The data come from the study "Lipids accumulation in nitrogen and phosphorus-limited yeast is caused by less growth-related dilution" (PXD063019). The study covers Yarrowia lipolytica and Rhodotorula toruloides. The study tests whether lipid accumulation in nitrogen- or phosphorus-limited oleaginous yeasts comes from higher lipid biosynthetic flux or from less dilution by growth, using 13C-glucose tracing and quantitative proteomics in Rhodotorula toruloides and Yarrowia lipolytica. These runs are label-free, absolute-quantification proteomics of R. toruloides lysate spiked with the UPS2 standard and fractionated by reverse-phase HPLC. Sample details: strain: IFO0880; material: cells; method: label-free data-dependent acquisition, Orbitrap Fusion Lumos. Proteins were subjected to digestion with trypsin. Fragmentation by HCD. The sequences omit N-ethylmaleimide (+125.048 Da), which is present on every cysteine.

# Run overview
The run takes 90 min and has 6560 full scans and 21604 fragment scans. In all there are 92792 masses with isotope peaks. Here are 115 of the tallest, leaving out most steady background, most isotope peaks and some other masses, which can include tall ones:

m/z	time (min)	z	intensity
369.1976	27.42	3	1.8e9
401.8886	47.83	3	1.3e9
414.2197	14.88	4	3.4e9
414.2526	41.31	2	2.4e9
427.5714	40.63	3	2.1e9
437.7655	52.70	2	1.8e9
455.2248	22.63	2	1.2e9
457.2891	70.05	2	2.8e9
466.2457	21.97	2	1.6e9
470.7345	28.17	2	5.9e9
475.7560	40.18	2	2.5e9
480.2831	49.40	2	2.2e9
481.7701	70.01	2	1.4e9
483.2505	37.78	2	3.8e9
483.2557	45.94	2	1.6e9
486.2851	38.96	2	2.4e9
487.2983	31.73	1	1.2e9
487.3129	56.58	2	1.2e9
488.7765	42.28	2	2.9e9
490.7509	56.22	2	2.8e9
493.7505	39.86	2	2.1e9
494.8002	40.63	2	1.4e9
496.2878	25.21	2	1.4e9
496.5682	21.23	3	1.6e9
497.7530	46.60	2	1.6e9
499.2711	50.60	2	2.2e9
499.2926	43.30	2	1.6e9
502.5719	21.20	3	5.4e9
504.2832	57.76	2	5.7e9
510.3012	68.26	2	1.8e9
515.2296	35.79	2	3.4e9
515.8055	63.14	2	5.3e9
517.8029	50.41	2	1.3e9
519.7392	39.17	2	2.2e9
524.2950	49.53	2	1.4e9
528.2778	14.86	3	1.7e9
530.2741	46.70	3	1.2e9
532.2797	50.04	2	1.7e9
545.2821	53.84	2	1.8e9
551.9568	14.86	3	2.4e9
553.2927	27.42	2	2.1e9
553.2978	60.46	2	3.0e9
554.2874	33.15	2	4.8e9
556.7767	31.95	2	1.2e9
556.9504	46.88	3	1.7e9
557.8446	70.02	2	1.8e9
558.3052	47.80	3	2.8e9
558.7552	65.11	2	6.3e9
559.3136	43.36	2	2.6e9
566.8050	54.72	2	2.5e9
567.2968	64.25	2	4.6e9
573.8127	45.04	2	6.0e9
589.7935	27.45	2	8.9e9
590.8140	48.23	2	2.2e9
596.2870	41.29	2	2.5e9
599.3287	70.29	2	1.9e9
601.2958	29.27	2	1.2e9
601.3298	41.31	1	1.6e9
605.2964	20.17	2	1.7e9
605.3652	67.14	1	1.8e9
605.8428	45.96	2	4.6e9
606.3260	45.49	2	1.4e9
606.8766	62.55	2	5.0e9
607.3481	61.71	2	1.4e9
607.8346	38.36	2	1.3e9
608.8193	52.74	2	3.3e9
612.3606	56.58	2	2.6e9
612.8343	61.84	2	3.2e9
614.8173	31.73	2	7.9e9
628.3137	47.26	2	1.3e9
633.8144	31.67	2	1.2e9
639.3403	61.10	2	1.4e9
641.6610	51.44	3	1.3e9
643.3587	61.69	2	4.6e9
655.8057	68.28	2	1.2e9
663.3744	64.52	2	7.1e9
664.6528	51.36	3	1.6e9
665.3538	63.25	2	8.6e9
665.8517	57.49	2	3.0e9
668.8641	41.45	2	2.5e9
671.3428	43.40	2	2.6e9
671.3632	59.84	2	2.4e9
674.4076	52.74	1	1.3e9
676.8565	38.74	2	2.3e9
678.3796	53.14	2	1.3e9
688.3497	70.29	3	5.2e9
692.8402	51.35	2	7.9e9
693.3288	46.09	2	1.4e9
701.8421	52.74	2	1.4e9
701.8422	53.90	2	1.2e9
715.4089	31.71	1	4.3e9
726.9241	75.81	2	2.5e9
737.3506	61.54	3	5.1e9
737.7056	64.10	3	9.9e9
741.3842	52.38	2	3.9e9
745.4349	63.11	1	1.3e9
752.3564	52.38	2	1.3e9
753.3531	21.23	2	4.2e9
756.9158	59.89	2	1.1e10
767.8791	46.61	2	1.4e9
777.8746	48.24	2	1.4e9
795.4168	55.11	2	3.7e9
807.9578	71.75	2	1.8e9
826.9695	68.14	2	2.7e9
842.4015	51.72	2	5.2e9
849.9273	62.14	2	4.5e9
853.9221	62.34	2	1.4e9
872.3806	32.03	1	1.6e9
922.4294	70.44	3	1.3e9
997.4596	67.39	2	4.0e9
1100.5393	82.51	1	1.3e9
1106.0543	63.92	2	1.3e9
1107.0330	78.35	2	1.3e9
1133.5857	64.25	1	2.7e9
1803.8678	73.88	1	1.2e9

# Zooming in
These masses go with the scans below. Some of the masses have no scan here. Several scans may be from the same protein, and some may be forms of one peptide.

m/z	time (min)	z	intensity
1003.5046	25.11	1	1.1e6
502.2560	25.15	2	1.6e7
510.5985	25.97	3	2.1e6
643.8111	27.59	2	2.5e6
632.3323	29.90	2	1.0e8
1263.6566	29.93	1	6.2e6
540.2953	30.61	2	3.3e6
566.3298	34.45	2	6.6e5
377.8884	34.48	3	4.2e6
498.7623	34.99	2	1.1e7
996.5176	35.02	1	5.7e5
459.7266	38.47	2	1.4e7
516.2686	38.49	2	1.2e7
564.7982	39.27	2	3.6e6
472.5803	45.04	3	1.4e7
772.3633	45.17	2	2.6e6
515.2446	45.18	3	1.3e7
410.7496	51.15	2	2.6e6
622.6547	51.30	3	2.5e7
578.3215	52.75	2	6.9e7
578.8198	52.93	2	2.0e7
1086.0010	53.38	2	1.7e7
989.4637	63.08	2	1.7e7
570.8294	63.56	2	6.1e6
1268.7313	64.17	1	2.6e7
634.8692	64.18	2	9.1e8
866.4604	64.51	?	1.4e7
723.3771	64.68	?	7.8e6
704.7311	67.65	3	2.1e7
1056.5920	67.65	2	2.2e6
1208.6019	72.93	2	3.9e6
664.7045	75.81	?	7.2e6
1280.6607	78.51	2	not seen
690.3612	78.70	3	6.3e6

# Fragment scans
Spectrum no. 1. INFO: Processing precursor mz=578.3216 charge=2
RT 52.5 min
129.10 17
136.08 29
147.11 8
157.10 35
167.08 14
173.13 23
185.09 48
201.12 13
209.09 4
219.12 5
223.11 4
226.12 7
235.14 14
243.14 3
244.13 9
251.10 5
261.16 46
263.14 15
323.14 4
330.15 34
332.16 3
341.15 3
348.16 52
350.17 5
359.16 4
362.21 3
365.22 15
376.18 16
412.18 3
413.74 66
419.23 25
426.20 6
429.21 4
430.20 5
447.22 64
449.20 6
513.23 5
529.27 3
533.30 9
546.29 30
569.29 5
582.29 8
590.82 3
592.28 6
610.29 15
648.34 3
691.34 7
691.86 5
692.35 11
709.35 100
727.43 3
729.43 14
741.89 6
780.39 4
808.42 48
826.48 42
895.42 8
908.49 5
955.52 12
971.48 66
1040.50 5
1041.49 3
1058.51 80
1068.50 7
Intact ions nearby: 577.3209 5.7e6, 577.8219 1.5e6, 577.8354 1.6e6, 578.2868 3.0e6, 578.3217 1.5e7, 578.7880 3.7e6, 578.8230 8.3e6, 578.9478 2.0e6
Explained peaks: 533.30 (y5) | 729.43 (y7 +PV) | 365.22 (y7++) | 826.48 (y8 +P) | 413.74 (y8++) | 955.52 (y9 +E) | 201.12 (b2 +SI) | 173.13 (a2)
Putative peptide: SIEPPVSLASR
Confidence: probable

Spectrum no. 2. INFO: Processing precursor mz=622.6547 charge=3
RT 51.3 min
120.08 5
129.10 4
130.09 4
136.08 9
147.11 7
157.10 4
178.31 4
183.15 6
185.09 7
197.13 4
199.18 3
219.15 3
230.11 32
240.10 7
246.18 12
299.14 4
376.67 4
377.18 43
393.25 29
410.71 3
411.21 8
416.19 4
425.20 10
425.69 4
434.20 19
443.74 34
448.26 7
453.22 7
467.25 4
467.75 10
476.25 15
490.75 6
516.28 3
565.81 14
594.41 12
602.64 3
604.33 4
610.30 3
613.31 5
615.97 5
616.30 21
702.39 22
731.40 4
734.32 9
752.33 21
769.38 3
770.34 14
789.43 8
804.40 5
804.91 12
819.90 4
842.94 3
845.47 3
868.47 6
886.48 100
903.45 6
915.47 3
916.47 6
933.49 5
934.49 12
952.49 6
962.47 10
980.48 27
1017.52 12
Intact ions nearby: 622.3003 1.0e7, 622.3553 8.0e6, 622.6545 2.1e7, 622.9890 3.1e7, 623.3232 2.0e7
Explained peaks: 702.39 (y6) | 789.43 (y7 +S) | 886.48 (y8 +P) | 443.74 (y8++) | 770.34 (b7) | 434.20 (b8++ +P) | 980.48 (b9 +L) | 490.75 (b9++) | 842.94 (b16++) | 868.47 (y8-H2O) | 240.10 (b2-H2O) | 453.22 (b4-H2O) | 752.33 (b7-H2O) | 376.67 (b7-H2O++) | 425.20 (b8-H2O++) | 425.69 (b8-NH3++) | 962.47 (b9-H2O) | 230.11 (a2) | 952.49 (a9) | 157.10 (int. SP-CO) | 185.09 (int. SP) | 136.08 (imm Y)
Putative peptide: EQGRPDSPLPSPRPGLY
Confidence: probable

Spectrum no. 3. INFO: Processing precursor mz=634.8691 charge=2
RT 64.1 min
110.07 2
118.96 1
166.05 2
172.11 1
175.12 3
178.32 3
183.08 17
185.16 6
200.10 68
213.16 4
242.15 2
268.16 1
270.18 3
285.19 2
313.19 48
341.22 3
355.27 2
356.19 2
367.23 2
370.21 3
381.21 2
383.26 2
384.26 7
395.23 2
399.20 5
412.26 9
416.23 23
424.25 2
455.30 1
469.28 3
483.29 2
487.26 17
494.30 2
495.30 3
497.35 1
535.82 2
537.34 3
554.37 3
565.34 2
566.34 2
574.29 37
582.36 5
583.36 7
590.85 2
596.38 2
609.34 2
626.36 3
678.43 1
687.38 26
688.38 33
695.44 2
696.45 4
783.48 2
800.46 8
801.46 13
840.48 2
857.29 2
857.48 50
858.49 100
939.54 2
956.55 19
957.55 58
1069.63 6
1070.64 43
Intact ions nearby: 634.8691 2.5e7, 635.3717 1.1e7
Explained peaks: 175.12 (y1 +R) | 416.23 (y4 +PGS) | 487.26 (y5 +A) | 574.29 (y6 +S) | 687.38 (y7 +L) | 800.46 (y8 +L) | 857.48 (y9 +G) | 956.55 (y10 +V) | 1069.63 (y11 +L) | 200.10 (b2 +AQ) | 313.19 (b3 +L) | 412.26 (b4 +V) | 469.28 (b5 +G) | 582.36 (b6 +L) | 695.44 (b7 +L) | 399.20 (y4-NH3) | 183.08 (b2-NH3) | 395.23 (b4-NH3) | 172.11 (a2) | 285.19 (a3) | 384.26 (a4) | 554.37 (a6) | 185.16 (int. LV-CO) | 213.16 (int. LV) | 242.15 (int. QL) | 270.18 (int. LVG) | 341.22 (int. QLV) | 383.26 (int. LVGL)
Putative peptide: AQLVGLLSAPGSR
Confidence: confident

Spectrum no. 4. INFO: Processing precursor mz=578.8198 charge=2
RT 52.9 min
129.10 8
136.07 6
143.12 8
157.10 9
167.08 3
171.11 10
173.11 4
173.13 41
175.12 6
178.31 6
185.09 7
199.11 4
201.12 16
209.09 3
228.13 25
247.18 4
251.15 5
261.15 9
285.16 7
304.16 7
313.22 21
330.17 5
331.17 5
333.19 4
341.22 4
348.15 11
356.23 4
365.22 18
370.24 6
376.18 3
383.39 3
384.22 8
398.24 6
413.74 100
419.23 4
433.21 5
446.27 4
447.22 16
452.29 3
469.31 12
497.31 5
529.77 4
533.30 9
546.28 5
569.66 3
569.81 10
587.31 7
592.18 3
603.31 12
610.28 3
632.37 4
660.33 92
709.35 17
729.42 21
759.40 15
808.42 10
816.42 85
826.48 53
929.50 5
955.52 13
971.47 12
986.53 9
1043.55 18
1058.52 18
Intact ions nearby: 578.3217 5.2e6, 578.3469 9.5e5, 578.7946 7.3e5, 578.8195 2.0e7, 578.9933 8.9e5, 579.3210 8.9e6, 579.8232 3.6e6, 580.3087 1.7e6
Explained peaks: 175.12 (y1 +R) | 304.16 (y2 +E) | 433.21 (y3 +E) | 546.28 (y4 +L) | 603.31 (y5 +G) | 660.33 (y6 +G) | 759.40 (y7 +V) | 816.42 (y8 +G) | 929.50 (y9 +L) | 986.53 (y10 +G) | 1043.55 (y11 +G) | 171.11 (b2 +LG) | 228.13 (b3 +G) | 341.22 (b4 +L) | 398.24 (b5 +G) | 497.31 (b6 +V) | 143.12 (a2) | 313.22 (a4) | 370.24 (a5) | 469.31 (a6) | 569.81 (parent-H2O++) | 285.16 (int. GGLG)
Putative peptide: LGGLGVGGLEER
Confidence: confident
Probably mixed in: SIEPPVSLASR, charge 2, m/z 578.32; its peaks: 201.12 (b2) | 333.19 (y3) | 446.27 (y4) | 533.30 (y5) | 729.42 (y7) | 826.48 (y8) | 955.52 (y9)

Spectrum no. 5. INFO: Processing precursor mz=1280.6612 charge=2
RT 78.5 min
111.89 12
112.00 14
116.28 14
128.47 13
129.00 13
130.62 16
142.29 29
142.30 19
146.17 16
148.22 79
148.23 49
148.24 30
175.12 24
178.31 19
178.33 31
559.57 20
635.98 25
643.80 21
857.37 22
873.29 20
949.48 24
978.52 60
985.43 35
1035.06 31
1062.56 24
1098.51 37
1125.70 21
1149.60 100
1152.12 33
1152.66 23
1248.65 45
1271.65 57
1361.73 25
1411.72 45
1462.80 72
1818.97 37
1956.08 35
Explained peaks: 175.12 (y1 +R) | 949.48 (y7) | 1062.56 (y8 +L) | 1149.60 (y9 +S) | 1248.65 (y10 +V) | 1361.73 (y11 +L) | 1462.80 (y12 +T) | 1818.97 (y15 +DQL) | 978.52 (y16++ +H) | 1035.06 (y17++ +L) | 1152.12 (y19++ +AY) | 857.37 (b8) | 985.43 (b9 +Q) | 1098.51 (b10 +L) | 1411.72 (b13 +TLV) | 1271.65 (parent-H2O++)
Putative peptide: AADAYLHDQLTLVSLQNQLYQR
Confidence: confident

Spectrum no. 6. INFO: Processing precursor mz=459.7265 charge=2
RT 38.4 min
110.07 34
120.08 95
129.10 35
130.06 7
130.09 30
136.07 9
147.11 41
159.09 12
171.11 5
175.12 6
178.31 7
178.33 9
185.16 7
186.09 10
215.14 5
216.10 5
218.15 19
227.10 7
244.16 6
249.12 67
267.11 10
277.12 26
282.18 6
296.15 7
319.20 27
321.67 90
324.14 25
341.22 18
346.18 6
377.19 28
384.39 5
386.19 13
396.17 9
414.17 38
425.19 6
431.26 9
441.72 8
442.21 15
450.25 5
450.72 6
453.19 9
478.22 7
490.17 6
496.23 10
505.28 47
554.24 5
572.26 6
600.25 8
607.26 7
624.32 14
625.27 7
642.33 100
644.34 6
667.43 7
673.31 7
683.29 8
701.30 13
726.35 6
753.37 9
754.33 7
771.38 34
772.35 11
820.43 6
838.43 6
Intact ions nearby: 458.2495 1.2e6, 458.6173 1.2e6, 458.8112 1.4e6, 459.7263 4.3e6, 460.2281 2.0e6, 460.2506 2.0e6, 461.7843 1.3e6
Explained peaks: 147.11 (y1 +K) | 218.15 (y2 +A) | 319.20 (y3 +T) | 505.28 (y4 +W) | 642.33 (y5 +H) | 321.67 (y5++) | 771.38 (y6 +E) | 386.19 (y6++) | 277.12 (b2 +FE) | 414.17 (b3 +H) | 600.25 (b4 +W) | 701.30 (b5 +T) | 129.10 (y1-H2O) | 130.09 (y1-NH3) | 624.32 (y5-H2O) | 753.37 (y6-H2O) | 377.19 (y6-H2O++) | 396.17 (b3-H2O) | 683.29 (b5-H2O) | 754.33 (b6-H2O) | 249.12 (a2) | 572.26 (a4) | 673.31 (a5) | 450.72 (parent-H2O++) | 267.11 (int. EH) | 296.15 (int. HW-CO) | 324.14 (int. HW) | 425.19 (int. HWT) | 453.19 (int. EHW) | 496.23 (int. HWTA) | 554.24 (int. EHWT) | 110.07 (imm H) | 120.08 (imm F) | 159.09 (imm W)
Putative peptide: FEHWTAK
Confidence: confident

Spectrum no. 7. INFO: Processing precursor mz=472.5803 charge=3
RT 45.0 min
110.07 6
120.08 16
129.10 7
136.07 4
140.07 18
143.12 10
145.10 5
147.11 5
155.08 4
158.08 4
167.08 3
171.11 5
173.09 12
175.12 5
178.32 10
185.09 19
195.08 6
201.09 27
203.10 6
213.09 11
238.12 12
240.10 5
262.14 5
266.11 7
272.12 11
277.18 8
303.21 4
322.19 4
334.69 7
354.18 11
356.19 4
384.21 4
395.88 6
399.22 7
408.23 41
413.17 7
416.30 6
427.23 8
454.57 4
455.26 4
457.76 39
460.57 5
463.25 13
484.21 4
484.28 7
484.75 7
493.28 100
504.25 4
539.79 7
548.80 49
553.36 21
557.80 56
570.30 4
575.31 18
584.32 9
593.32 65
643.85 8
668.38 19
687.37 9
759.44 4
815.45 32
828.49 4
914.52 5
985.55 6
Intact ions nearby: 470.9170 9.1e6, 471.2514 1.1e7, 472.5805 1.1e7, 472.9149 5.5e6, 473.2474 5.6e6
Explained peaks: 147.11 (y1 +K) | 303.21 (y2 +R) | 416.30 (y3 +L) | 553.36 (y4 +H) | 277.18 (y4++) | 668.38 (y5 +D) | 334.69 (y5++) | 815.45 (y6 +F) | 408.23 (y6++) | 914.52 (y7 +V) | 457.76 (y7++) | 985.55 (y8 +A) | 493.28 (y8++) | 557.80 (y9++ +E) | 593.32 (y10++ +A) | 395.88 (y10+++) | 643.85 (y11++ +T) | 129.10 (y1-H2O) | 399.22 (y6-H2O++) | 484.28 (y8-H2O++) | 548.80 (y9-H2O++) | 584.32 (y10-H2O++) | 213.09 (b2-H2O) | 413.17 (b4-H2O) | 484.21 (b5-H2O) | 203.10 (a2) | 143.12 (int. AV-CO) | 145.10 (int. TA-CO) | 155.08 (int. TA-H2O) | 171.11 (int. AV) | 173.09 (int. TA) | 201.09 (int. AE) | 272.12 (int. AEA) | 110.07 (imm H) | 120.08 (imm F)
Putative peptide: ETAEAVFDHLRK
Confidence: confident

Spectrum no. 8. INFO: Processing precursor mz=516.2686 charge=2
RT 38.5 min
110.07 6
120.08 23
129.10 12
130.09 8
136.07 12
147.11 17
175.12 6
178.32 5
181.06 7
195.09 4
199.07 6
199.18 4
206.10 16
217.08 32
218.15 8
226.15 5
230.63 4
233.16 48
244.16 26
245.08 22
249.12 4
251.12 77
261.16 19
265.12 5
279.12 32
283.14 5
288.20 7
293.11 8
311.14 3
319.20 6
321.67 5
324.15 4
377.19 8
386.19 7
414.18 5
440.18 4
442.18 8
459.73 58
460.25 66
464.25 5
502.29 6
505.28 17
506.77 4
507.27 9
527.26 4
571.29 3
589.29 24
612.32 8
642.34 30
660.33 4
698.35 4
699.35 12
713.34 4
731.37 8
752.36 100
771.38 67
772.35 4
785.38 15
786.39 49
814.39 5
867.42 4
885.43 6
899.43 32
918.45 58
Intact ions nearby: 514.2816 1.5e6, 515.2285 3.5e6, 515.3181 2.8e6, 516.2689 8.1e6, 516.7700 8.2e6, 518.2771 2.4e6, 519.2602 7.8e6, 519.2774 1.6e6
Relative to scan 6, the neutral mass is about 113.08 Da heavier. The two peak together, so the shorter may have broken off the longer in the ion source. Shared peaks include scan 6's y1, y2, y3, y4, y5, y5++, y6 and y6++. Shifted by that mass: that scan's b3 to 527.26 (b4 here), b4 to 713.34 (b5 here), b5 to 814.39 (b6 here).
Explained peaks: 147.11 (y1 +K) | 218.15 (y2 +A) | 319.20 (y3 +T) | 505.28 (y4 +W) | 642.34 (y5 +H) | 321.67 (y5++) | 771.38 (y6 +E) | 386.19 (y6++) | 918.45 (y7 +F) | 459.73 (y7++) | 261.16 (b2 +IF) | 527.26 (b4 +EH) | 713.34 (b5 +W) | 814.39 (b6 +T) | 885.43 (b7 +A) | 129.10 (y1-H2O) | 130.09 (y1-NH3) | 377.19 (y6-H2O++) | 867.42 (b7-H2O) | 233.16 (a2) | 507.27 (parent-H2O++) | 414.18 (int. FEH) | 110.07 (imm H) | 120.08 (imm F)
Putative peptide: IFEHWTAK
Confidence: confident

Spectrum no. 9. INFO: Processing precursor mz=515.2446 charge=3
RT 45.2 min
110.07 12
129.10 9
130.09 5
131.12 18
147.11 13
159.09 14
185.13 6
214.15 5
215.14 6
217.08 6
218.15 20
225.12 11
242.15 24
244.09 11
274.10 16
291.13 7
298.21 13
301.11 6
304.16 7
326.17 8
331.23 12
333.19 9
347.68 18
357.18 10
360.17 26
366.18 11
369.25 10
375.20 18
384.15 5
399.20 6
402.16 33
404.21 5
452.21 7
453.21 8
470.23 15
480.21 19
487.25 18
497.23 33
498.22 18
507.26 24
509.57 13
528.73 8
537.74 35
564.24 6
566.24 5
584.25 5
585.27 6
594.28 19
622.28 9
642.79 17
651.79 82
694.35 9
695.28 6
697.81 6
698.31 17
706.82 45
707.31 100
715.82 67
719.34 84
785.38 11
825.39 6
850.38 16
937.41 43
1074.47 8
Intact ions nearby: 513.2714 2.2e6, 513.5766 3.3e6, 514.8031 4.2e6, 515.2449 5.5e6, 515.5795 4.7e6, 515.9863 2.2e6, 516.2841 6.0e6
Explained peaks: 147.11 (y1 +K) | 333.19 (y2 +W) | 507.26 (y4 +SS) | 622.28 (y5 +D) | 719.34 (y6 +P) | 360.17 (y6++) | 850.38 (y7 +M) | 937.41 (y8 +S) | 1074.47 (y9 +H) | 537.74 (y9++) | 594.28 (y10++ +L) | 651.79 (y11++ +D) | 715.82 (y12++ +Q) | 242.15 (b2 +LQ) | 357.18 (b3 +D) | 304.16 (b5++ +LH) | 694.35 (b6 +S) | 347.68 (b6++) | 825.39 (b7 +M) | 129.10 (y1-H2O) | 130.09 (y1-NH3) | 528.73 (y9-H2O++) | 585.27 (y10-H2O++) | 642.79 (y11-H2O++) | 706.82 (y12-H2O++) | 707.31 (y12-NH3++) | 225.12 (b2-NH3) | 453.21 (b8-NH3++) | 214.15 (a2) | 509.57 (parent-NH3+++) | 244.09 (int. QD) | 110.07 (imm H) | 159.09 (imm W)
Putative peptide: LQDLHSMPDSSWK
Confidence: confident

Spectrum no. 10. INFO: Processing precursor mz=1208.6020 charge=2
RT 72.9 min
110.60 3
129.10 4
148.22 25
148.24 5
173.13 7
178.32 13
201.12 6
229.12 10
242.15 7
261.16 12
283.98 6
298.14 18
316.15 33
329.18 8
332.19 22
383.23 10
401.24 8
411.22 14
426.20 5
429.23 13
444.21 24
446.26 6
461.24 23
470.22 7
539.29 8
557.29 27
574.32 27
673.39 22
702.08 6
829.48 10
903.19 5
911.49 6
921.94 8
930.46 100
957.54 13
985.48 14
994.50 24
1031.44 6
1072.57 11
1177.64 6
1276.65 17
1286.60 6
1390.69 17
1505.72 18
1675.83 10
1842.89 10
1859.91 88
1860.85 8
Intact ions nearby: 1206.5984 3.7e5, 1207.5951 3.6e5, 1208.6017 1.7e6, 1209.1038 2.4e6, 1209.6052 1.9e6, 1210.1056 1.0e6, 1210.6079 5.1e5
Explained peaks: 261.16 (y2 +NK) | 332.19 (y3 +A) | 461.24 (y4 +E) | 574.32 (y5 +L) | 673.39 (y6 +V) | 829.48 (y8 +GV) | 957.54 (y9 +Q) | 1072.57 (y10 +D) | 1276.65 (y12 +GF) | 1390.69 (y13 +N) | 1505.72 (y14 +D) | 1675.83 (y16 +GL) | 1859.91 (y18 +PS) | 930.46 (y18++) | 994.50 (y19++ +Q) | 229.12 (b2 +ID) | 316.15 (b3 +S) | 429.23 (b4 +L) | 557.29 (b5 +Q) | 911.49 (b9) | 1842.89 (b18) | 129.10 (y1-H2O) | 444.21 (y4-NH3) | 921.94 (y18-NH3++) | 985.48 (y19-H2O++) | 298.14 (b3-H2O) | 411.22 (b4-H2O) | 539.29 (b5-H2O) | 201.12 (a2) | 401.24 (a4) | 242.15 (int. LQ) | 329.18 (int. SLQ) | 470.22 (int. PSGLD)
Putative peptide: IDSLQPSGLDNGFDQGVVLEANK
Confidence: confident

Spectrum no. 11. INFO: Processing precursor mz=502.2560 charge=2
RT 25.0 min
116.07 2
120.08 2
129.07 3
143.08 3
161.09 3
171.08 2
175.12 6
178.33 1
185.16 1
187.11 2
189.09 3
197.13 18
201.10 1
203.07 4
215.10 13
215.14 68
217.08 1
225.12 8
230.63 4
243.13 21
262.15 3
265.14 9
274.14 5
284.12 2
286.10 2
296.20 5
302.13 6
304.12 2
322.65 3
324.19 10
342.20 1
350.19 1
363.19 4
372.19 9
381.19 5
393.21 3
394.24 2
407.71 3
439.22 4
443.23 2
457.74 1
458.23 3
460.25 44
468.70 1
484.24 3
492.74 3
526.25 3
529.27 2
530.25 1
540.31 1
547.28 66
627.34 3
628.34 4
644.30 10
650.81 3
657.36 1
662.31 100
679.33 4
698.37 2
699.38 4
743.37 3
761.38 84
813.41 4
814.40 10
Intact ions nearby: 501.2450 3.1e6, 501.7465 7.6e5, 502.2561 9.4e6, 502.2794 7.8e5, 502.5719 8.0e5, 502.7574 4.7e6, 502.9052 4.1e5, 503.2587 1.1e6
Explained peaks: 175.12 (y1 +R) | 262.15 (y2 +S) | 363.19 (y3 +T) | 460.25 (y4 +P) | 230.63 (y4++) | 547.28 (y5 +S) | 274.14 (y5++) | 662.31 (y6 +D) | 761.38 (y7 +V) | 381.19 (y7++) | 243.13 (b2 +EI) | 342.20 (b3 +V) | 443.23 (y4-NH3) | 529.27 (y5-H2O) | 530.25 (y5-NH3) | 265.14 (y5-H2O++) | 644.30 (y6-H2O) | 322.65 (y6-H2O++) | 743.37 (y7-H2O) | 372.19 (y7-H2O++) | 225.12 (b2-H2O) | 324.19 (b3-H2O) | 439.22 (b4-H2O) | 526.25 (b5-H2O) | 215.14 (a2) | 161.09 (int. TS-CO) | 171.08 (int. TS-H2O) | 187.11 (int. VD-CO) | 189.09 (int. TS) | 203.07 (int. DS) | 215.10 (int. VD) | 284.12 (int. VDS-H2O) | 302.13 (int. VDS)
Putative peptide: EIVDSPTSR
Confidence: confident

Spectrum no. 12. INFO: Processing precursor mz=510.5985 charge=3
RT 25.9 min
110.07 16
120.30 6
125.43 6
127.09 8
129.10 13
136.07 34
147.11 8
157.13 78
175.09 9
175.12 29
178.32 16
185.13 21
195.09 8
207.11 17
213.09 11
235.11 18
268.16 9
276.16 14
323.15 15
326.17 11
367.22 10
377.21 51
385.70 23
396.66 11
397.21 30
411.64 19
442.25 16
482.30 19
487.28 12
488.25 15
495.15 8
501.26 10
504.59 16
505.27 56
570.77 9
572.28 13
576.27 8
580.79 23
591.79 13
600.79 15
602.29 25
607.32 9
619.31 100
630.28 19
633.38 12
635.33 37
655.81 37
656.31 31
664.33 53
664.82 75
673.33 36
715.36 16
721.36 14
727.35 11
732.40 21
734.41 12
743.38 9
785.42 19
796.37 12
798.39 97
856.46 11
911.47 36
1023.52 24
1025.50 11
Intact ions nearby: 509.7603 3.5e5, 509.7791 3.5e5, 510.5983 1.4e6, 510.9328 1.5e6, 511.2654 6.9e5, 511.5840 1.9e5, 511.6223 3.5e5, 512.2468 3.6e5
Explained peaks: 175.12 (y1 +R) | 276.16 (y2 +T) | 377.21 (y3 +T) | 505.27 (y4 +Q) | 619.31 (y5 +N) | 732.40 (y6 +L) | 1023.52 (y9 +GAY) | 580.79 (y10++ +H) | 673.33 (y12++ +QG) | 185.13 (b2 +AL) | 635.33 (b7) | 798.39 (b8 +Y) | 911.47 (b9 +L) | 488.25 (y4-NH3) | 602.29 (y5-NH3) | 572.28 (y10-NH3++) | 600.79 (y11-NH3++) | 664.33 (y12-H2O++) | 664.82 (y12-NH3++) | 721.36 (y13-NH3++) | 157.13 (a2) | 504.59 (parent-H2O+++) | 195.09 (int. GH) | 207.11 (int. AY-CO) | 235.11 (int. AY) | 323.15 (int. QGH) | 110.07 (imm H) | 136.07 (imm Y)
Putative peptide: ALQGHGAYLNQTTR
Confidence: confident

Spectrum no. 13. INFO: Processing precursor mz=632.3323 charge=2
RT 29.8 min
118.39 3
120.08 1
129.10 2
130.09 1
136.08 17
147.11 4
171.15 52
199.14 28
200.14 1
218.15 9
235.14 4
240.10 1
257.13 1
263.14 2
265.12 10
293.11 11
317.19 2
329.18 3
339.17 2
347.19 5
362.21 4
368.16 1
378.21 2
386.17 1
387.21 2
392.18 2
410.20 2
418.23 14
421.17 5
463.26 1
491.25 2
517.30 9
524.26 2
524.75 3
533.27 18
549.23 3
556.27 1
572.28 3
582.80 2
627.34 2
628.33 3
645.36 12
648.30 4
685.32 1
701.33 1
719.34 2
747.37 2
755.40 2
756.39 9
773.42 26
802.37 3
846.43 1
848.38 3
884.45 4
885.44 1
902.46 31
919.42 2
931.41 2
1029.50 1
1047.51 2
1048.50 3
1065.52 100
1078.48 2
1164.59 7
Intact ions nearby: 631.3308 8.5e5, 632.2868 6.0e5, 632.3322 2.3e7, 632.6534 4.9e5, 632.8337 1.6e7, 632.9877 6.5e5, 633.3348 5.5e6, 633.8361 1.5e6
Explained peaks: 147.11 (y1 +K) | 218.15 (y2 +A) | 347.19 (y3 +E) | 418.23 (y4 +A) | 517.30 (y5 +V) | 645.36 (y6 +Q) | 773.42 (y7 +Q) | 387.21 (y7++) | 902.46 (y8 +E) | 1065.52 (y9 +Y) | 533.27 (y9++) | 1164.59 (y10 +V) | 582.80 (y10++) | 199.14 (b2 +VV) | 362.21 (b3 +Y) | 491.25 (b4 +E) | 747.37 (b6 +QQ) | 846.43 (b7 +V) | 129.10 (y1-H2O) | 130.09 (y1-NH3) | 200.14 (y2-H2O) | 329.18 (y3-H2O) | 628.33 (y6-NH3) | 755.40 (y7-H2O) | 756.39 (y7-NH3) | 378.21 (y7-H2O++) | 884.45 (y8-H2O) | 885.44 (y8-NH3) | 1047.51 (y9-H2O) | 1048.50 (y9-NH3) | 524.26 (y9-H2O++) | 524.75 (y9-NH3++) | 1029.50 (b9-NH3) | 171.15 (a2) | 463.26 (a4) | 235.14 (int. VY-CO) | 257.13 (int. QQ) | 263.14 (int. VY) | 265.12 (int. YE-CO) | 293.11 (int. YE) | 368.16 (int. EQQ-H2O) | 386.17 (int. EQQ) | 392.18 (int. VYE) | 421.17 (int. YEQ) | 549.23 (int. YEQQ) | 136.08 (imm Y)
Putative peptide: VVYEQQVAEAK
Confidence: confident
Probably mixed in: SPFETEPENGR, charge 2, m/z 631.79; its peaks: 572.28 (y5) | 701.33 (y6) | 802.37 (y7) | 931.41 (y8) | 1078.48 (y9)

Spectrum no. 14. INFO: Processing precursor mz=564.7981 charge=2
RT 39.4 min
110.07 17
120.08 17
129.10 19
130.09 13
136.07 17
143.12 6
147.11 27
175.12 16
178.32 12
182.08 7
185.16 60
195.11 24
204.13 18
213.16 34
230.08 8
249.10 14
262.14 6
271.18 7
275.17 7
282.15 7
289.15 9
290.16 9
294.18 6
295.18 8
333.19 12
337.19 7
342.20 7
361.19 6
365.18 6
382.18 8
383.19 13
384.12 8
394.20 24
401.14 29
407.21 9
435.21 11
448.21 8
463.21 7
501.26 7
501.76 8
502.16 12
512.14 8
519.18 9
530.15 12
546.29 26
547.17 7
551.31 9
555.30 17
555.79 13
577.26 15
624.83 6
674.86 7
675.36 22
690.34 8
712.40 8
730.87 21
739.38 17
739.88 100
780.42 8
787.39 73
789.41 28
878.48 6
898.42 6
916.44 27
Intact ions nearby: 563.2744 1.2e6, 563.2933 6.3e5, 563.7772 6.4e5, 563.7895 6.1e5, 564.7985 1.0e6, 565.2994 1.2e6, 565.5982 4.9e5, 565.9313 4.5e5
Explained peaks: 175.12 (y1 +R) | 333.19 (y3 +GT) | 448.21 (y4 +D) | 577.26 (y5 +E) | 690.34 (y6 +I) | 787.39 (y7 +P) | 394.20 (y7++) | 916.44 (y8 +E) | 213.16 (b2 +VL) | 342.20 (b3 +E) | 898.42 (y8-H2O) | 185.16 (a2) | 555.79 (parent-H2O++)
Putative peptide: VLEPIEDGTR
Confidence: confident

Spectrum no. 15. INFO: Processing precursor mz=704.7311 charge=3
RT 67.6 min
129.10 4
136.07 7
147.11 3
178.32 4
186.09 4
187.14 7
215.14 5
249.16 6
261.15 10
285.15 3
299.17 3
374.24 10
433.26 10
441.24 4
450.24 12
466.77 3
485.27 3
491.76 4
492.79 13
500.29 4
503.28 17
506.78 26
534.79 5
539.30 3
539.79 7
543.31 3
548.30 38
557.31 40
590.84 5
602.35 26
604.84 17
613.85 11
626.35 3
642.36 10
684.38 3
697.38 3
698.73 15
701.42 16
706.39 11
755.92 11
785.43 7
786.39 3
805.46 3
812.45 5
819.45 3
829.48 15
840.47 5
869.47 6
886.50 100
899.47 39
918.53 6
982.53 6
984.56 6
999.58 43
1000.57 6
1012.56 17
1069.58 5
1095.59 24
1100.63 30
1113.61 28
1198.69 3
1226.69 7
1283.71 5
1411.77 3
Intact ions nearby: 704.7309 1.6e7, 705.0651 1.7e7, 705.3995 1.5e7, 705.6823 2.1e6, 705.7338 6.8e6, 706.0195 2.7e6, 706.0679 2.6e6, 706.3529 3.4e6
Explained peaks: 147.11 (y1 +K) | 261.15 (y2 +N) | 374.24 (y3 +L) | 503.28 (y4 +E) | 602.35 (y5 +V) | 701.42 (y6 +V) | 829.48 (y7 +Q) | 886.50 (y8 +G) | 999.58 (y9 +I) | 500.29 (y9++) | 1100.63 (y10 +T) | 840.47 (y16++) | 918.53 (y17++ +R) | 433.26 (b3 +LYR) | 684.38 (b6 +PPG) | 785.43 (b7 +T) | 899.47 (b8 +N) | 450.24 (b8++) | 1012.56 (b9 +L) | 506.78 (b9++) | 1113.61 (b10 +T) | 557.31 (b10++) | 1226.69 (b11 +I) | 613.85 (b11++) | 1283.71 (b12 +G) | 642.36 (b12++) | 1411.77 (b13 +Q) | 706.39 (b13++) | 755.92 (b14++ +V) | 805.46 (b15++ +V) | 129.10 (y1-H2O) | 485.27 (y4-H2O) | 812.45 (y7-NH3) | 869.47 (y8-NH3) | 441.24 (b8-H2O++) | 1095.59 (b10-H2O) | 548.30 (b10-H2O++) | 604.84 (b11-H2O++) | 697.38 (b13-H2O++) | 249.16 (a2) | 984.56 (a9) | 1198.69 (a11) | 698.73 (parent-H2O+++) | 186.09 (int. GQ) | 187.14 (int. LT-CO) | 215.14 (int. LT) | 285.15 (int. GQV) | 299.17 (int. IGQ) | 136.07 (imm Y)
Putative peptide: LYRPPGTNLTIGQVVELNK
Confidence: confident

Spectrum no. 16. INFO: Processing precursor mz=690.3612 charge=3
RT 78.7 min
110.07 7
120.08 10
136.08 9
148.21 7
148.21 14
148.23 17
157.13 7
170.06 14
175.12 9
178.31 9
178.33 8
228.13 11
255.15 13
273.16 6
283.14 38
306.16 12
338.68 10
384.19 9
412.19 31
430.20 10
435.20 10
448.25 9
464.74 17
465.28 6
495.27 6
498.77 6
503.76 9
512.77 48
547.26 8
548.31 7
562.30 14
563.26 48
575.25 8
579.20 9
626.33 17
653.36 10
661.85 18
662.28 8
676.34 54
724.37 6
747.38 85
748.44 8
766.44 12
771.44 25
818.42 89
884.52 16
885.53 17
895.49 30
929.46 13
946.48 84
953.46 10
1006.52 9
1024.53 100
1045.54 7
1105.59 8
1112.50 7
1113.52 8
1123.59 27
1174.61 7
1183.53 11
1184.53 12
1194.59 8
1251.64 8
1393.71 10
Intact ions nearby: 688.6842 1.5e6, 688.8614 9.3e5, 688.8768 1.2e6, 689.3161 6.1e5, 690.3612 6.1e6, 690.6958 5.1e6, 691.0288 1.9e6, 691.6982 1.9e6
Explained peaks: 175.12 (y1 +R) | 306.16 (y2 +M) | 435.20 (y3 +E) | 563.26 (y4 +Q) | 676.34 (y5 +I) | 338.68 (y5++) | 747.38 (y6 +A) | 818.42 (y7 +A) | 946.48 (y8 +Q) | 1045.54 (y9 +V) | 465.28 (b4) | 653.36 (b6 +TS) | 766.44 (b7 +L) | 895.49 (b8 +E) | 448.25 (b8++) | 1024.53 (b9 +E) | 512.77 (b9++) | 1123.59 (b10 +V) | 562.30 (b10++) | 626.33 (b11++ +Q) | 661.85 (b12++ +A) | 464.74 (y8-H2O++) | 1006.52 (b9-H2O) | 503.76 (b9-H2O++) | 1105.59 (b10-H2O) | 228.13 (int. VQ) | 110.07 (imm H)
Putative peptide: LLHTTSLEEVQAAIQEMR
Confidence: confident

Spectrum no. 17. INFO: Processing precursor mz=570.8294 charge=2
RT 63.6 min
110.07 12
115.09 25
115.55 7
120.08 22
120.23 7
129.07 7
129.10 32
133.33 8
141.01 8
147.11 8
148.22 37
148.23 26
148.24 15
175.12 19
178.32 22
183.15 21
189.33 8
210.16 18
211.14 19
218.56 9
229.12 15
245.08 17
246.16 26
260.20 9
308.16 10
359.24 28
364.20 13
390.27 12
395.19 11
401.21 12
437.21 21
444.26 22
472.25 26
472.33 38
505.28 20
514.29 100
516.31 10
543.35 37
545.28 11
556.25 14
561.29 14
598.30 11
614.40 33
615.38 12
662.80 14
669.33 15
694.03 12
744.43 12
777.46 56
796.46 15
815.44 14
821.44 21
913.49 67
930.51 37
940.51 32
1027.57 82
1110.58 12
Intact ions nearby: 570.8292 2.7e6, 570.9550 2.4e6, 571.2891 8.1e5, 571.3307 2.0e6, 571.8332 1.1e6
Explained peaks: 175.12 (y1 +R) | 246.16 (y2 +A) | 359.24 (y3 +L) | 472.33 (y4 +L) | 543.35 (y5 +A) | 614.40 (y6 +A) | 777.46 (y7 +Y) | 930.51 (y8 +H[+15.9949]) | 1027.57 (y9 +P) | 514.29 (y9++) | 211.14 (b2 +LP) | 364.20 (b3 +H[+15.9949]) | 598.30 (b5 +YA) | 669.33 (b6 +A) | 913.49 (y8-NH3) | 183.15 (a2) | 556.25 (int. PH[+15.9949]YAA) | 110.07 (imm H)
Putative peptide: LPH[+15.9949]YAALLAR
Confidence: probable

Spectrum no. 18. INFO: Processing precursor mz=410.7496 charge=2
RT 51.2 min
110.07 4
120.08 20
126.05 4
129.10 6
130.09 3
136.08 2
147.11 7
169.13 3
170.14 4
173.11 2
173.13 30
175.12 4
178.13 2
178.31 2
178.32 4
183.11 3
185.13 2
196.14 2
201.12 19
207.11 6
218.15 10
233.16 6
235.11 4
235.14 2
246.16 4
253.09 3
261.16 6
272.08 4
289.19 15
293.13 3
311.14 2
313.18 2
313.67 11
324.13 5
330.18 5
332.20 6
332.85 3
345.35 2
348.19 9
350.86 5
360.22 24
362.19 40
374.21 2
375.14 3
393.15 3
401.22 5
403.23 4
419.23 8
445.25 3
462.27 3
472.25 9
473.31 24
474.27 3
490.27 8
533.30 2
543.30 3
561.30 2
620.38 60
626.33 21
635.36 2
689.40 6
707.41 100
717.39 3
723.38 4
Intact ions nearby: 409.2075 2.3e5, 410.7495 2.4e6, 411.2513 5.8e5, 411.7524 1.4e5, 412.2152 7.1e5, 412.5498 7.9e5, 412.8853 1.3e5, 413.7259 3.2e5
Explained peaks: 147.11 (y1 +K) | 218.15 (y2 +A) | 289.19 (y3 +A) | 360.22 (y4 +A) | 473.31 (y5 +L) | 620.38 (y6 +F) | 707.41 (y7 +S) | 201.12 (b2 +IS) | 348.19 (b3 +F) | 129.10 (y1-H2O) | 130.09 (y1-NH3) | 689.40 (y7-H2O) | 183.11 (b2-H2O) | 330.18 (b3-H2O) | 173.13 (a2) | 185.13 (int. LA) | 207.11 (int. SF-CO) | 233.16 (int. FL-CO) | 235.11 (int. SF) | 261.16 (int. FL) | 332.20 (int. FLA) | 403.23 (int. FLAA) | 419.23 (int. SFLA) | 120.08 (imm F)
Putative peptide: ISFLAAAK
Confidence: confident

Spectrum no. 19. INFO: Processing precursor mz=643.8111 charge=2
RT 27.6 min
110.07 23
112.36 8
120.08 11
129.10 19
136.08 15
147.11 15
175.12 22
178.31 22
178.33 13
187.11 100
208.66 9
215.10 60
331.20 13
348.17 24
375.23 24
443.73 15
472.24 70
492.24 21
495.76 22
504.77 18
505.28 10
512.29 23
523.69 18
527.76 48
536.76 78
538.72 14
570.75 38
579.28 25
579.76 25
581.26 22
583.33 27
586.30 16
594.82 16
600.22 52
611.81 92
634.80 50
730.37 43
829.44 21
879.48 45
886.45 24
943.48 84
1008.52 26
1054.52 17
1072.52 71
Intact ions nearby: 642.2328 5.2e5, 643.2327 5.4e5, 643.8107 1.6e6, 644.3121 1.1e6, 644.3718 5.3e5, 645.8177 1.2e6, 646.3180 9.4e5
Explained peaks: 175.12 (y1 +R) | 375.23 (y3 +SL) | 512.29 (y4 +H) | 583.33 (y5 +A) | 730.37 (y6 +M[+15.9949]) | 829.44 (y7 +V) | 886.45 (y8 +G) | 443.73 (y8++) | 943.48 (y9 +G) | 472.24 (y9++) | 1072.52 (y10 +E) | 536.76 (y10++) | 586.30 (y11++ +V) | 215.10 (b2 +DV) | 879.48 (y9-CH4SO) | 1008.52 (y10-CH4SO) | 1054.52 (y10-H2O) | 527.76 (y10-H2O++) | 187.11 (a2) | 611.81 (parent-CH4SO++) | 634.80 (parent-H2O++) | 110.07 (imm H)
Putative peptide: DVEGGVM[+15.9949]AHSLR
Confidence: confident

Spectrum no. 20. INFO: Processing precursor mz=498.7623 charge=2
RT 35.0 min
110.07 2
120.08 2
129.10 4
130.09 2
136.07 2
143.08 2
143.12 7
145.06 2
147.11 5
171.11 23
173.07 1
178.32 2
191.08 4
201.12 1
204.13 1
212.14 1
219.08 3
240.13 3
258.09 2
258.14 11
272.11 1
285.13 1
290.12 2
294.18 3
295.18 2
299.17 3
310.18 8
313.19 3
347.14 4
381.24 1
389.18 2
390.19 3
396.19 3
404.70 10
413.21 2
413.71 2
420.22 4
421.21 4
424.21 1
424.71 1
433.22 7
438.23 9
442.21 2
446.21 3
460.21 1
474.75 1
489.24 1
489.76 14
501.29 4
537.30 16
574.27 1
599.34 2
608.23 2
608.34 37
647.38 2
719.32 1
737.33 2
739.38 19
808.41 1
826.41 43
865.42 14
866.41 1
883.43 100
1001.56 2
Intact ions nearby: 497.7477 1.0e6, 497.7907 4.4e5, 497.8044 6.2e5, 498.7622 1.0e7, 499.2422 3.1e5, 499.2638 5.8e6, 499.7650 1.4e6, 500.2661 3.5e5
Explained peaks: 147.11 (y1 +K) | 310.18 (y2 +Y) | 438.23 (y3 +Q) | 537.30 (y4 +V) | 608.34 (y5 +A) | 739.38 (y6 +M) | 826.41 (y7 +S) | 413.71 (y7++) | 883.43 (y8 +G) | 171.11 (b2 +IG) | 258.14 (b3 +S) | 389.18 (b4 +M) | 129.10 (y1-H2O) | 130.09 (y1-NH3) | 420.22 (y3-H2O) | 421.21 (y3-NH3) | 808.41 (y7-H2O) | 404.70 (y7-H2O++) | 865.42 (y8-H2O) | 866.41 (y8-NH3) | 433.22 (y8-H2O++) | 240.13 (b3-H2O) | 442.21 (b5-H2O) | 143.12 (a2) | 489.76 (parent-H2O++) | 145.06 (int. GS) | 191.08 (int. SM-CO) | 219.08 (int. SM) | 272.11 (int. SMA-H2O) | 290.12 (int. SMA) | 299.17 (int. AVQ) | 347.14 (int. GSMA) | 136.07 (imm Y)
Putative peptide: IGSMAVQYK
Confidence: confident

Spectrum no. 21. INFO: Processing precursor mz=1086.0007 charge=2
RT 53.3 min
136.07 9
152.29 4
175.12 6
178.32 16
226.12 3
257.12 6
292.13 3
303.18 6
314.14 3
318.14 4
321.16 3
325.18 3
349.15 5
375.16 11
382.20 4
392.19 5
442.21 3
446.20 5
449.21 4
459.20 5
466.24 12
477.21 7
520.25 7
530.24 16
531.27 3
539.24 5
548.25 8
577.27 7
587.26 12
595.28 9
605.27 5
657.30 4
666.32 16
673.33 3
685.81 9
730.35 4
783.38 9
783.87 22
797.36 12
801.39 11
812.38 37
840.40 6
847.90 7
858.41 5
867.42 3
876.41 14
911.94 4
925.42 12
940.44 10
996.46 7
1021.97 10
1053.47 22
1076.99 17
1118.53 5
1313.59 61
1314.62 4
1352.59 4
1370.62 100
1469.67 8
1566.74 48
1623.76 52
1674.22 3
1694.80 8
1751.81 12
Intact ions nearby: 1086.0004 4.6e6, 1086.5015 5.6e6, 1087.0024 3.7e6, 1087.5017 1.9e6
Explained peaks: 175.12 (y1 +R) | 303.18 (y2 +Q) | 466.24 (y3 +Y) | 595.28 (y4 +E) | 666.32 (y5 +A) | 797.36 (y6 +M) | 925.42 (y7 +Q) | 996.46 (y8 +A) | 1053.47 (y9 +G) | 1313.59 (y11 +PY) | 657.30 (y11++) | 1370.62 (y12 +G) | 685.81 (y12++) | 1469.67 (y13 +V) | 1566.74 (y14 +P) | 783.87 (y14++) | 1623.76 (y15 +G) | 812.38 (y15++) | 1694.80 (y16 +A) | 847.90 (y16++) | 1751.81 (y17 +G) | 876.41 (y17++) | 911.94 (y18++ +A) | 940.44 (y19++ +G) | 1021.97 (y20++ +Y) | 292.13 (b3 +GAY) | 349.15 (b4 +G) | 477.21 (b6 +AG) | 548.25 (b7 +A) | 605.27 (b8 +G) | 801.39 (b10 +PV) | 858.41 (b11 +G) | 1118.53 (b13 +PY) | 449.21 (y3-NH3) | 577.27 (y4-H2O) | 1352.59 (y12-H2O) | 867.42 (y17-H2O++) | 459.20 (b6-H2O) | 530.24 (b7-H2O) | 587.26 (b8-H2O) | 783.38 (b10-H2O) | 840.40 (b11-H2O) | 520.25 (a7) | 1076.99 (parent-H2O++) | 226.12 (int. AGP) | 257.12 (int. GAQ) | 318.14 (int. GPY) | 325.18 (int. AGPV) | 375.16 (int. GPYG) | 136.07 (imm Y)
Putative peptide: GAYGAGAGPVGPYGAQMAEYQR
Confidence: confident

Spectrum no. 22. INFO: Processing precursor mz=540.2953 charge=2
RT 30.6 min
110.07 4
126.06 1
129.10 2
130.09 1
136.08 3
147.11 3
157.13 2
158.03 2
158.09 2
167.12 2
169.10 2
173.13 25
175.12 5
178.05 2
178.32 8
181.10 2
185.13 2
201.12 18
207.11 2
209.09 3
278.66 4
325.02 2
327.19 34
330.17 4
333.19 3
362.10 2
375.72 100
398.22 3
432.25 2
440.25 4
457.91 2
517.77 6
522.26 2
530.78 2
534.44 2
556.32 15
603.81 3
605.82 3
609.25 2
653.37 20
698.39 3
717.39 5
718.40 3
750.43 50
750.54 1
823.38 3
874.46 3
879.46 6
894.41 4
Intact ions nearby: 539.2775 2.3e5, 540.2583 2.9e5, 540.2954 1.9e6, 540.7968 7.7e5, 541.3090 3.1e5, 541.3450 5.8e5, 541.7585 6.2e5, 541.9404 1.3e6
Explained peaks: 175.12 (y1 +R) | 556.32 (y5) | 278.66 (y5++) | 653.37 (y6 +P) | 327.19 (y6++) | 750.43 (y7 +P) | 375.72 (y7++) | 879.46 (y8 +E) | 201.12 (b2 +SL) | 330.17 (b3 +E) | 158.09 (y1-NH3) | 173.13 (a2)
Putative peptide: SLEPPPGQVR
Confidence: confident

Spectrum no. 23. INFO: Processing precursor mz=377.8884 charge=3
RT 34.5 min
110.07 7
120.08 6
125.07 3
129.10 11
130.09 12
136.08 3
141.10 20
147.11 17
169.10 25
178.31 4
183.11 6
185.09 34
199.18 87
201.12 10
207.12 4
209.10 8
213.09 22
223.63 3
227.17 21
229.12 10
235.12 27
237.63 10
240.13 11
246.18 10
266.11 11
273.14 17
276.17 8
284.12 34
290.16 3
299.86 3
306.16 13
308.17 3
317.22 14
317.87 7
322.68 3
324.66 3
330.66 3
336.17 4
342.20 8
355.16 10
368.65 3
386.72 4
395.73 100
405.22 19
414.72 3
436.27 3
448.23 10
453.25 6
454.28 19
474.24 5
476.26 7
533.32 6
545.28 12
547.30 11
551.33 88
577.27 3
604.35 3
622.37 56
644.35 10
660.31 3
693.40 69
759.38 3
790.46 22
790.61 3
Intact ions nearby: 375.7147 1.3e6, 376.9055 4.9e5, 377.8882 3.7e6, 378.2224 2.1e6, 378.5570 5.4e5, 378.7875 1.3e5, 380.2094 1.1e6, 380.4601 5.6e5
Explained peaks: 147.11 (y1 +K) | 246.18 (y2 +V) | 317.22 (y3 +A) | 454.28 (y4 +H) | 551.33 (y5 +P) | 276.17 (y5++) | 622.37 (y6 +A) | 693.40 (y7 +A) | 790.46 (y8 +P) | 395.73 (y8++) | 453.25 (y9++ +D) | 227.17 (b2 +LL) | 342.20 (b3 +D) | 129.10 (y1-H2O) | 130.09 (y1-NH3) | 436.27 (y4-H2O) | 199.18 (a2) | 141.10 (int. PA-CO) | 169.10 (int. PA) | 185.09 (int. DP-CO) | 201.12 (int. LD-CO) | 207.12 (int. PH-CO) | 209.10 (int. HA) | 213.09 (int. DP) | 229.12 (int. LD) | 235.12 (int. PH) | 240.13 (int. PAA) | 284.12 (int. DPA) | 306.16 (int. APH) | 308.17 (int. HAV) | 355.16 (int. DPAA) | 405.22 (int. PHAV) | 474.24 (int. PAAPH) | 545.28 (int. PAAPHA) | 110.07 (imm H)
Putative peptide: LLDPAAPHAVK
Confidence: confident

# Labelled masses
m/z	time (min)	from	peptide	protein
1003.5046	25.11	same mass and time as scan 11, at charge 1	EIVDSPTSR	Structural maintenance of chromosomes protein 4 (A0A0K3CPZ1)
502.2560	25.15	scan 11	EIVDSPTSR	Structural maintenance of chromosomes protein 4 (A0A0K3CPZ1)
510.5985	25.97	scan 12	ALQGHGAYLNQTTR	Inositol-1-monophosphatase (A0A0K3CJP0)
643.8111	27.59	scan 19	DVEGGVM[+15.9949]AHSLR	Inositol-1-monophosphatase (A0A0K3CJP0)
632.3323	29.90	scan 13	VVYEQQVAEAK	Structural maintenance of chromosomes protein 4 (A0A0K3CPZ1)
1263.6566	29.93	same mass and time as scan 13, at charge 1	VVYEQQVAEAK	Structural maintenance of chromosomes protein 4 (A0A0K3CPZ1)
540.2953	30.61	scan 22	SLEPPPGQVR	BY PROTMAP: gi|647395296|emb|CDR36603.1| RHTO0S02e04346g1_1 [Rhodosporidium toruloides] (A0A0K3CI53)
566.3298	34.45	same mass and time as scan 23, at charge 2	LLDPAAPHAVK	BY PROTMAP: gi|472585224|gb|EMS22790.1| START-like domain protein [Rhodosporidium toruloides NP11] gi|647400007|emb|CDR45070.1| RHTO0S10e04786g1_1 [Rhodosporidium toruloides] (A0A0K3CJS5)
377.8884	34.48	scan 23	LLDPAAPHAVK	BY PROTMAP: gi|472585224|gb|EMS22790.1| START-like domain protein [Rhodosporidium toruloides NP11] gi|647400007|emb|CDR45070.1| RHTO0S10e04786g1_1 [Rhodosporidium toruloides] (A0A0K3CJS5)
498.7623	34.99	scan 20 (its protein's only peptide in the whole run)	IGSMAVQYK	BTB domain-containing protein (A0A0K3CFX3) (rests on one peptide)
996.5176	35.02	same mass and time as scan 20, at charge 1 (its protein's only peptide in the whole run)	IGSMAVQYK	BTB domain-containing protein (A0A0K3CFX3) (rests on one peptide)
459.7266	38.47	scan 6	FEHWTAK	Structural maintenance of chromosomes protein 4 (A0A0K3CPZ1)
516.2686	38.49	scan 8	IFEHWTAK	Structural maintenance of chromosomes protein 4 (A0A0K3CPZ1)
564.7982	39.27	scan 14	VLEPIEDGTR	BY PROTMAP: gi|472585224|gb|EMS22790.1| START-like domain protein [Rhodosporidium toruloides NP11] gi|647400007|emb|CDR45070.1| RHTO0S10e04786g1_1 [Rhodosporidium toruloides] (A0A0K3CJS5)
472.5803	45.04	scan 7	ETAEAVFDHLRK	Structural maintenance of chromosomes protein 4 (A0A0K3CPZ1)
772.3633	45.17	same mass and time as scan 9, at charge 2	LQDLHSMPDSSWK	BY PROTMAP: gi|472585224|gb|EMS22790.1| START-like domain protein [Rhodosporidium toruloides NP11] gi|647400007|emb|CDR45070.1| RHTO0S10e04786g1_1 [Rhodosporidium toruloides] (A0A0K3CJS5)
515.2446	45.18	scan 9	LQDLHSMPDSSWK	BY PROTMAP: gi|472585224|gb|EMS22790.1| START-like domain protein [Rhodosporidium toruloides NP11] gi|647400007|emb|CDR45070.1| RHTO0S10e04786g1_1 [Rhodosporidium toruloides] (A0A0K3CJS5)
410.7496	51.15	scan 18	ISFLAAAK	Putative glycerol-3-phosphate O-acyltransferase (A0A0K3CHG4)
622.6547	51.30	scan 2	EQGRPDSPLPSPRPGLY	Putative glycerol-3-phosphate O-acyltransferase (A0A0K3CHG4)
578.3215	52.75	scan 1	SIEPPVSLASR	Uncharacterized protein (A0A0K3C3Q0)
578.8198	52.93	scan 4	LGGLGVGGLEER	BY PROTMAP: gi|647395296|emb|CDR36603.1| RHTO0S02e04346g1_1 [Rhodosporidium toruloides] (A0A0K3CI53)
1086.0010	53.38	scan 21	GAYGAGAGPVGPYGAQMAEYQR	Peroxisomal membrane protein PEX14 (A0A0K3CLI4)
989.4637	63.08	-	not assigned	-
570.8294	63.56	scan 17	LPH[+15.9949]YAALLAR	Uncharacterized protein (A0A0K3C3Q0)
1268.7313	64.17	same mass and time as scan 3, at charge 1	AQLVGLLSAPGSR	Peroxisomal membrane protein PEX14 (A0A0K3CLI4)
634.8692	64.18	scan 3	AQLVGLLSAPGSR	Peroxisomal membrane protein PEX14 (A0A0K3CLI4)
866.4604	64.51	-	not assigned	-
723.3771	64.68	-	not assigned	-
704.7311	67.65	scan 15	LYRPPGTNLTIGQVVELNK	Putative glycerol-3-phosphate O-acyltransferase (A0A0K3CHG4)
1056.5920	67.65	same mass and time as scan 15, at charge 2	LYRPPGTNLTIGQVVELNK	Putative glycerol-3-phosphate O-acyltransferase (A0A0K3CHG4)
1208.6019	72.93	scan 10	IDSLQPSGLDNGFDQGVVLEANK	BY PROTMAP: gi|472585224|gb|EMS22790.1| START-like domain protein [Rhodosporidium toruloides NP11] gi|647400007|emb|CDR45070.1| RHTO0S10e04786g1_1 [Rhodosporidium toruloides] (A0A0K3CJS5)
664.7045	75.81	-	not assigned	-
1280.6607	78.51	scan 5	AADAYLHDQLTLVSLQNQLYQR	Structural maintenance of chromosomes protein 4 (A0A0K3CPZ1)
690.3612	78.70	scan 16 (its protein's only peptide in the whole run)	LLHTTSLEEVQAAIQEMR	Uncharacterized protein (A0A2T0A2Q1) (rests on one peptide)

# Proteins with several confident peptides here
- Scans 1 and 17: 2 peptides of Uncharacterized protein (FGENESH: predicted gene_1.60, A0A0K3C3Q0). These scans cover residues 556-565 and 570-580 of its 1420 residues.
- Scans 2, 15 and 18: 3 peptides of Putative glycerol-3-phosphate O-acyltransferase (FGENESH: predicted gene_7.308, A0A0K3CHG4). These scans cover residues 243-250, 499-517 and 837-853 of its 906 residues.
- Scans 3 and 21: 2 peptides of Peroxisomal membrane protein PEX14 (FGENESH: predicted gene_13.215, A0A0K3CLI4). These scans cover residues 248-260 and 1431-1452 of its 1726 residues.
- Scans 4 and 22: 2 peptides of BY PROTMAP: gi|647395296|emb|CDR36603.1| RHTO0S02e04346g1_1 [Rhodosporidium toruloides] (FGENESH: predicted gene_8.364, A0A0K3CI53). These scans cover residues 455-464 and 1189-1200 of its 1215 residues.
- Scans 5, 6, 7, 8, 11 and 13: 6 peptides of Structural maintenance of chromosomes protein 4 (FGENESH: predicted gene_9.458, A0A0K3CPZ1). These scans cover residues 548-556, 688-709, 719-729, 1034-1045 and 1417-1424 of its 1719 residues.
- Scans 9, 10, 14 and 23: 4 peptides of BY PROTMAP: gi|472585224|gb|EMS22790.1| START-like domain protein [Rhodosporidium toruloides NP11] gi|647400007|emb|CDR45070.1| RHTO0S10e04786g1_1 [Rhodosporidium toruloides] (FGENESH: predicted gene_6.209, A0A0K3CJS5). These scans cover residues 74-86, 224-233, 431-453 and 510-520 of its 831 residues.
- Scans 12 and 19: 2 peptides of Inositol-1-monophosphatase (FGENESH: predicted gene_9.79, A0A0K3CJP0). These scans cover residues 143-156 and 204-215 of its 312 residues.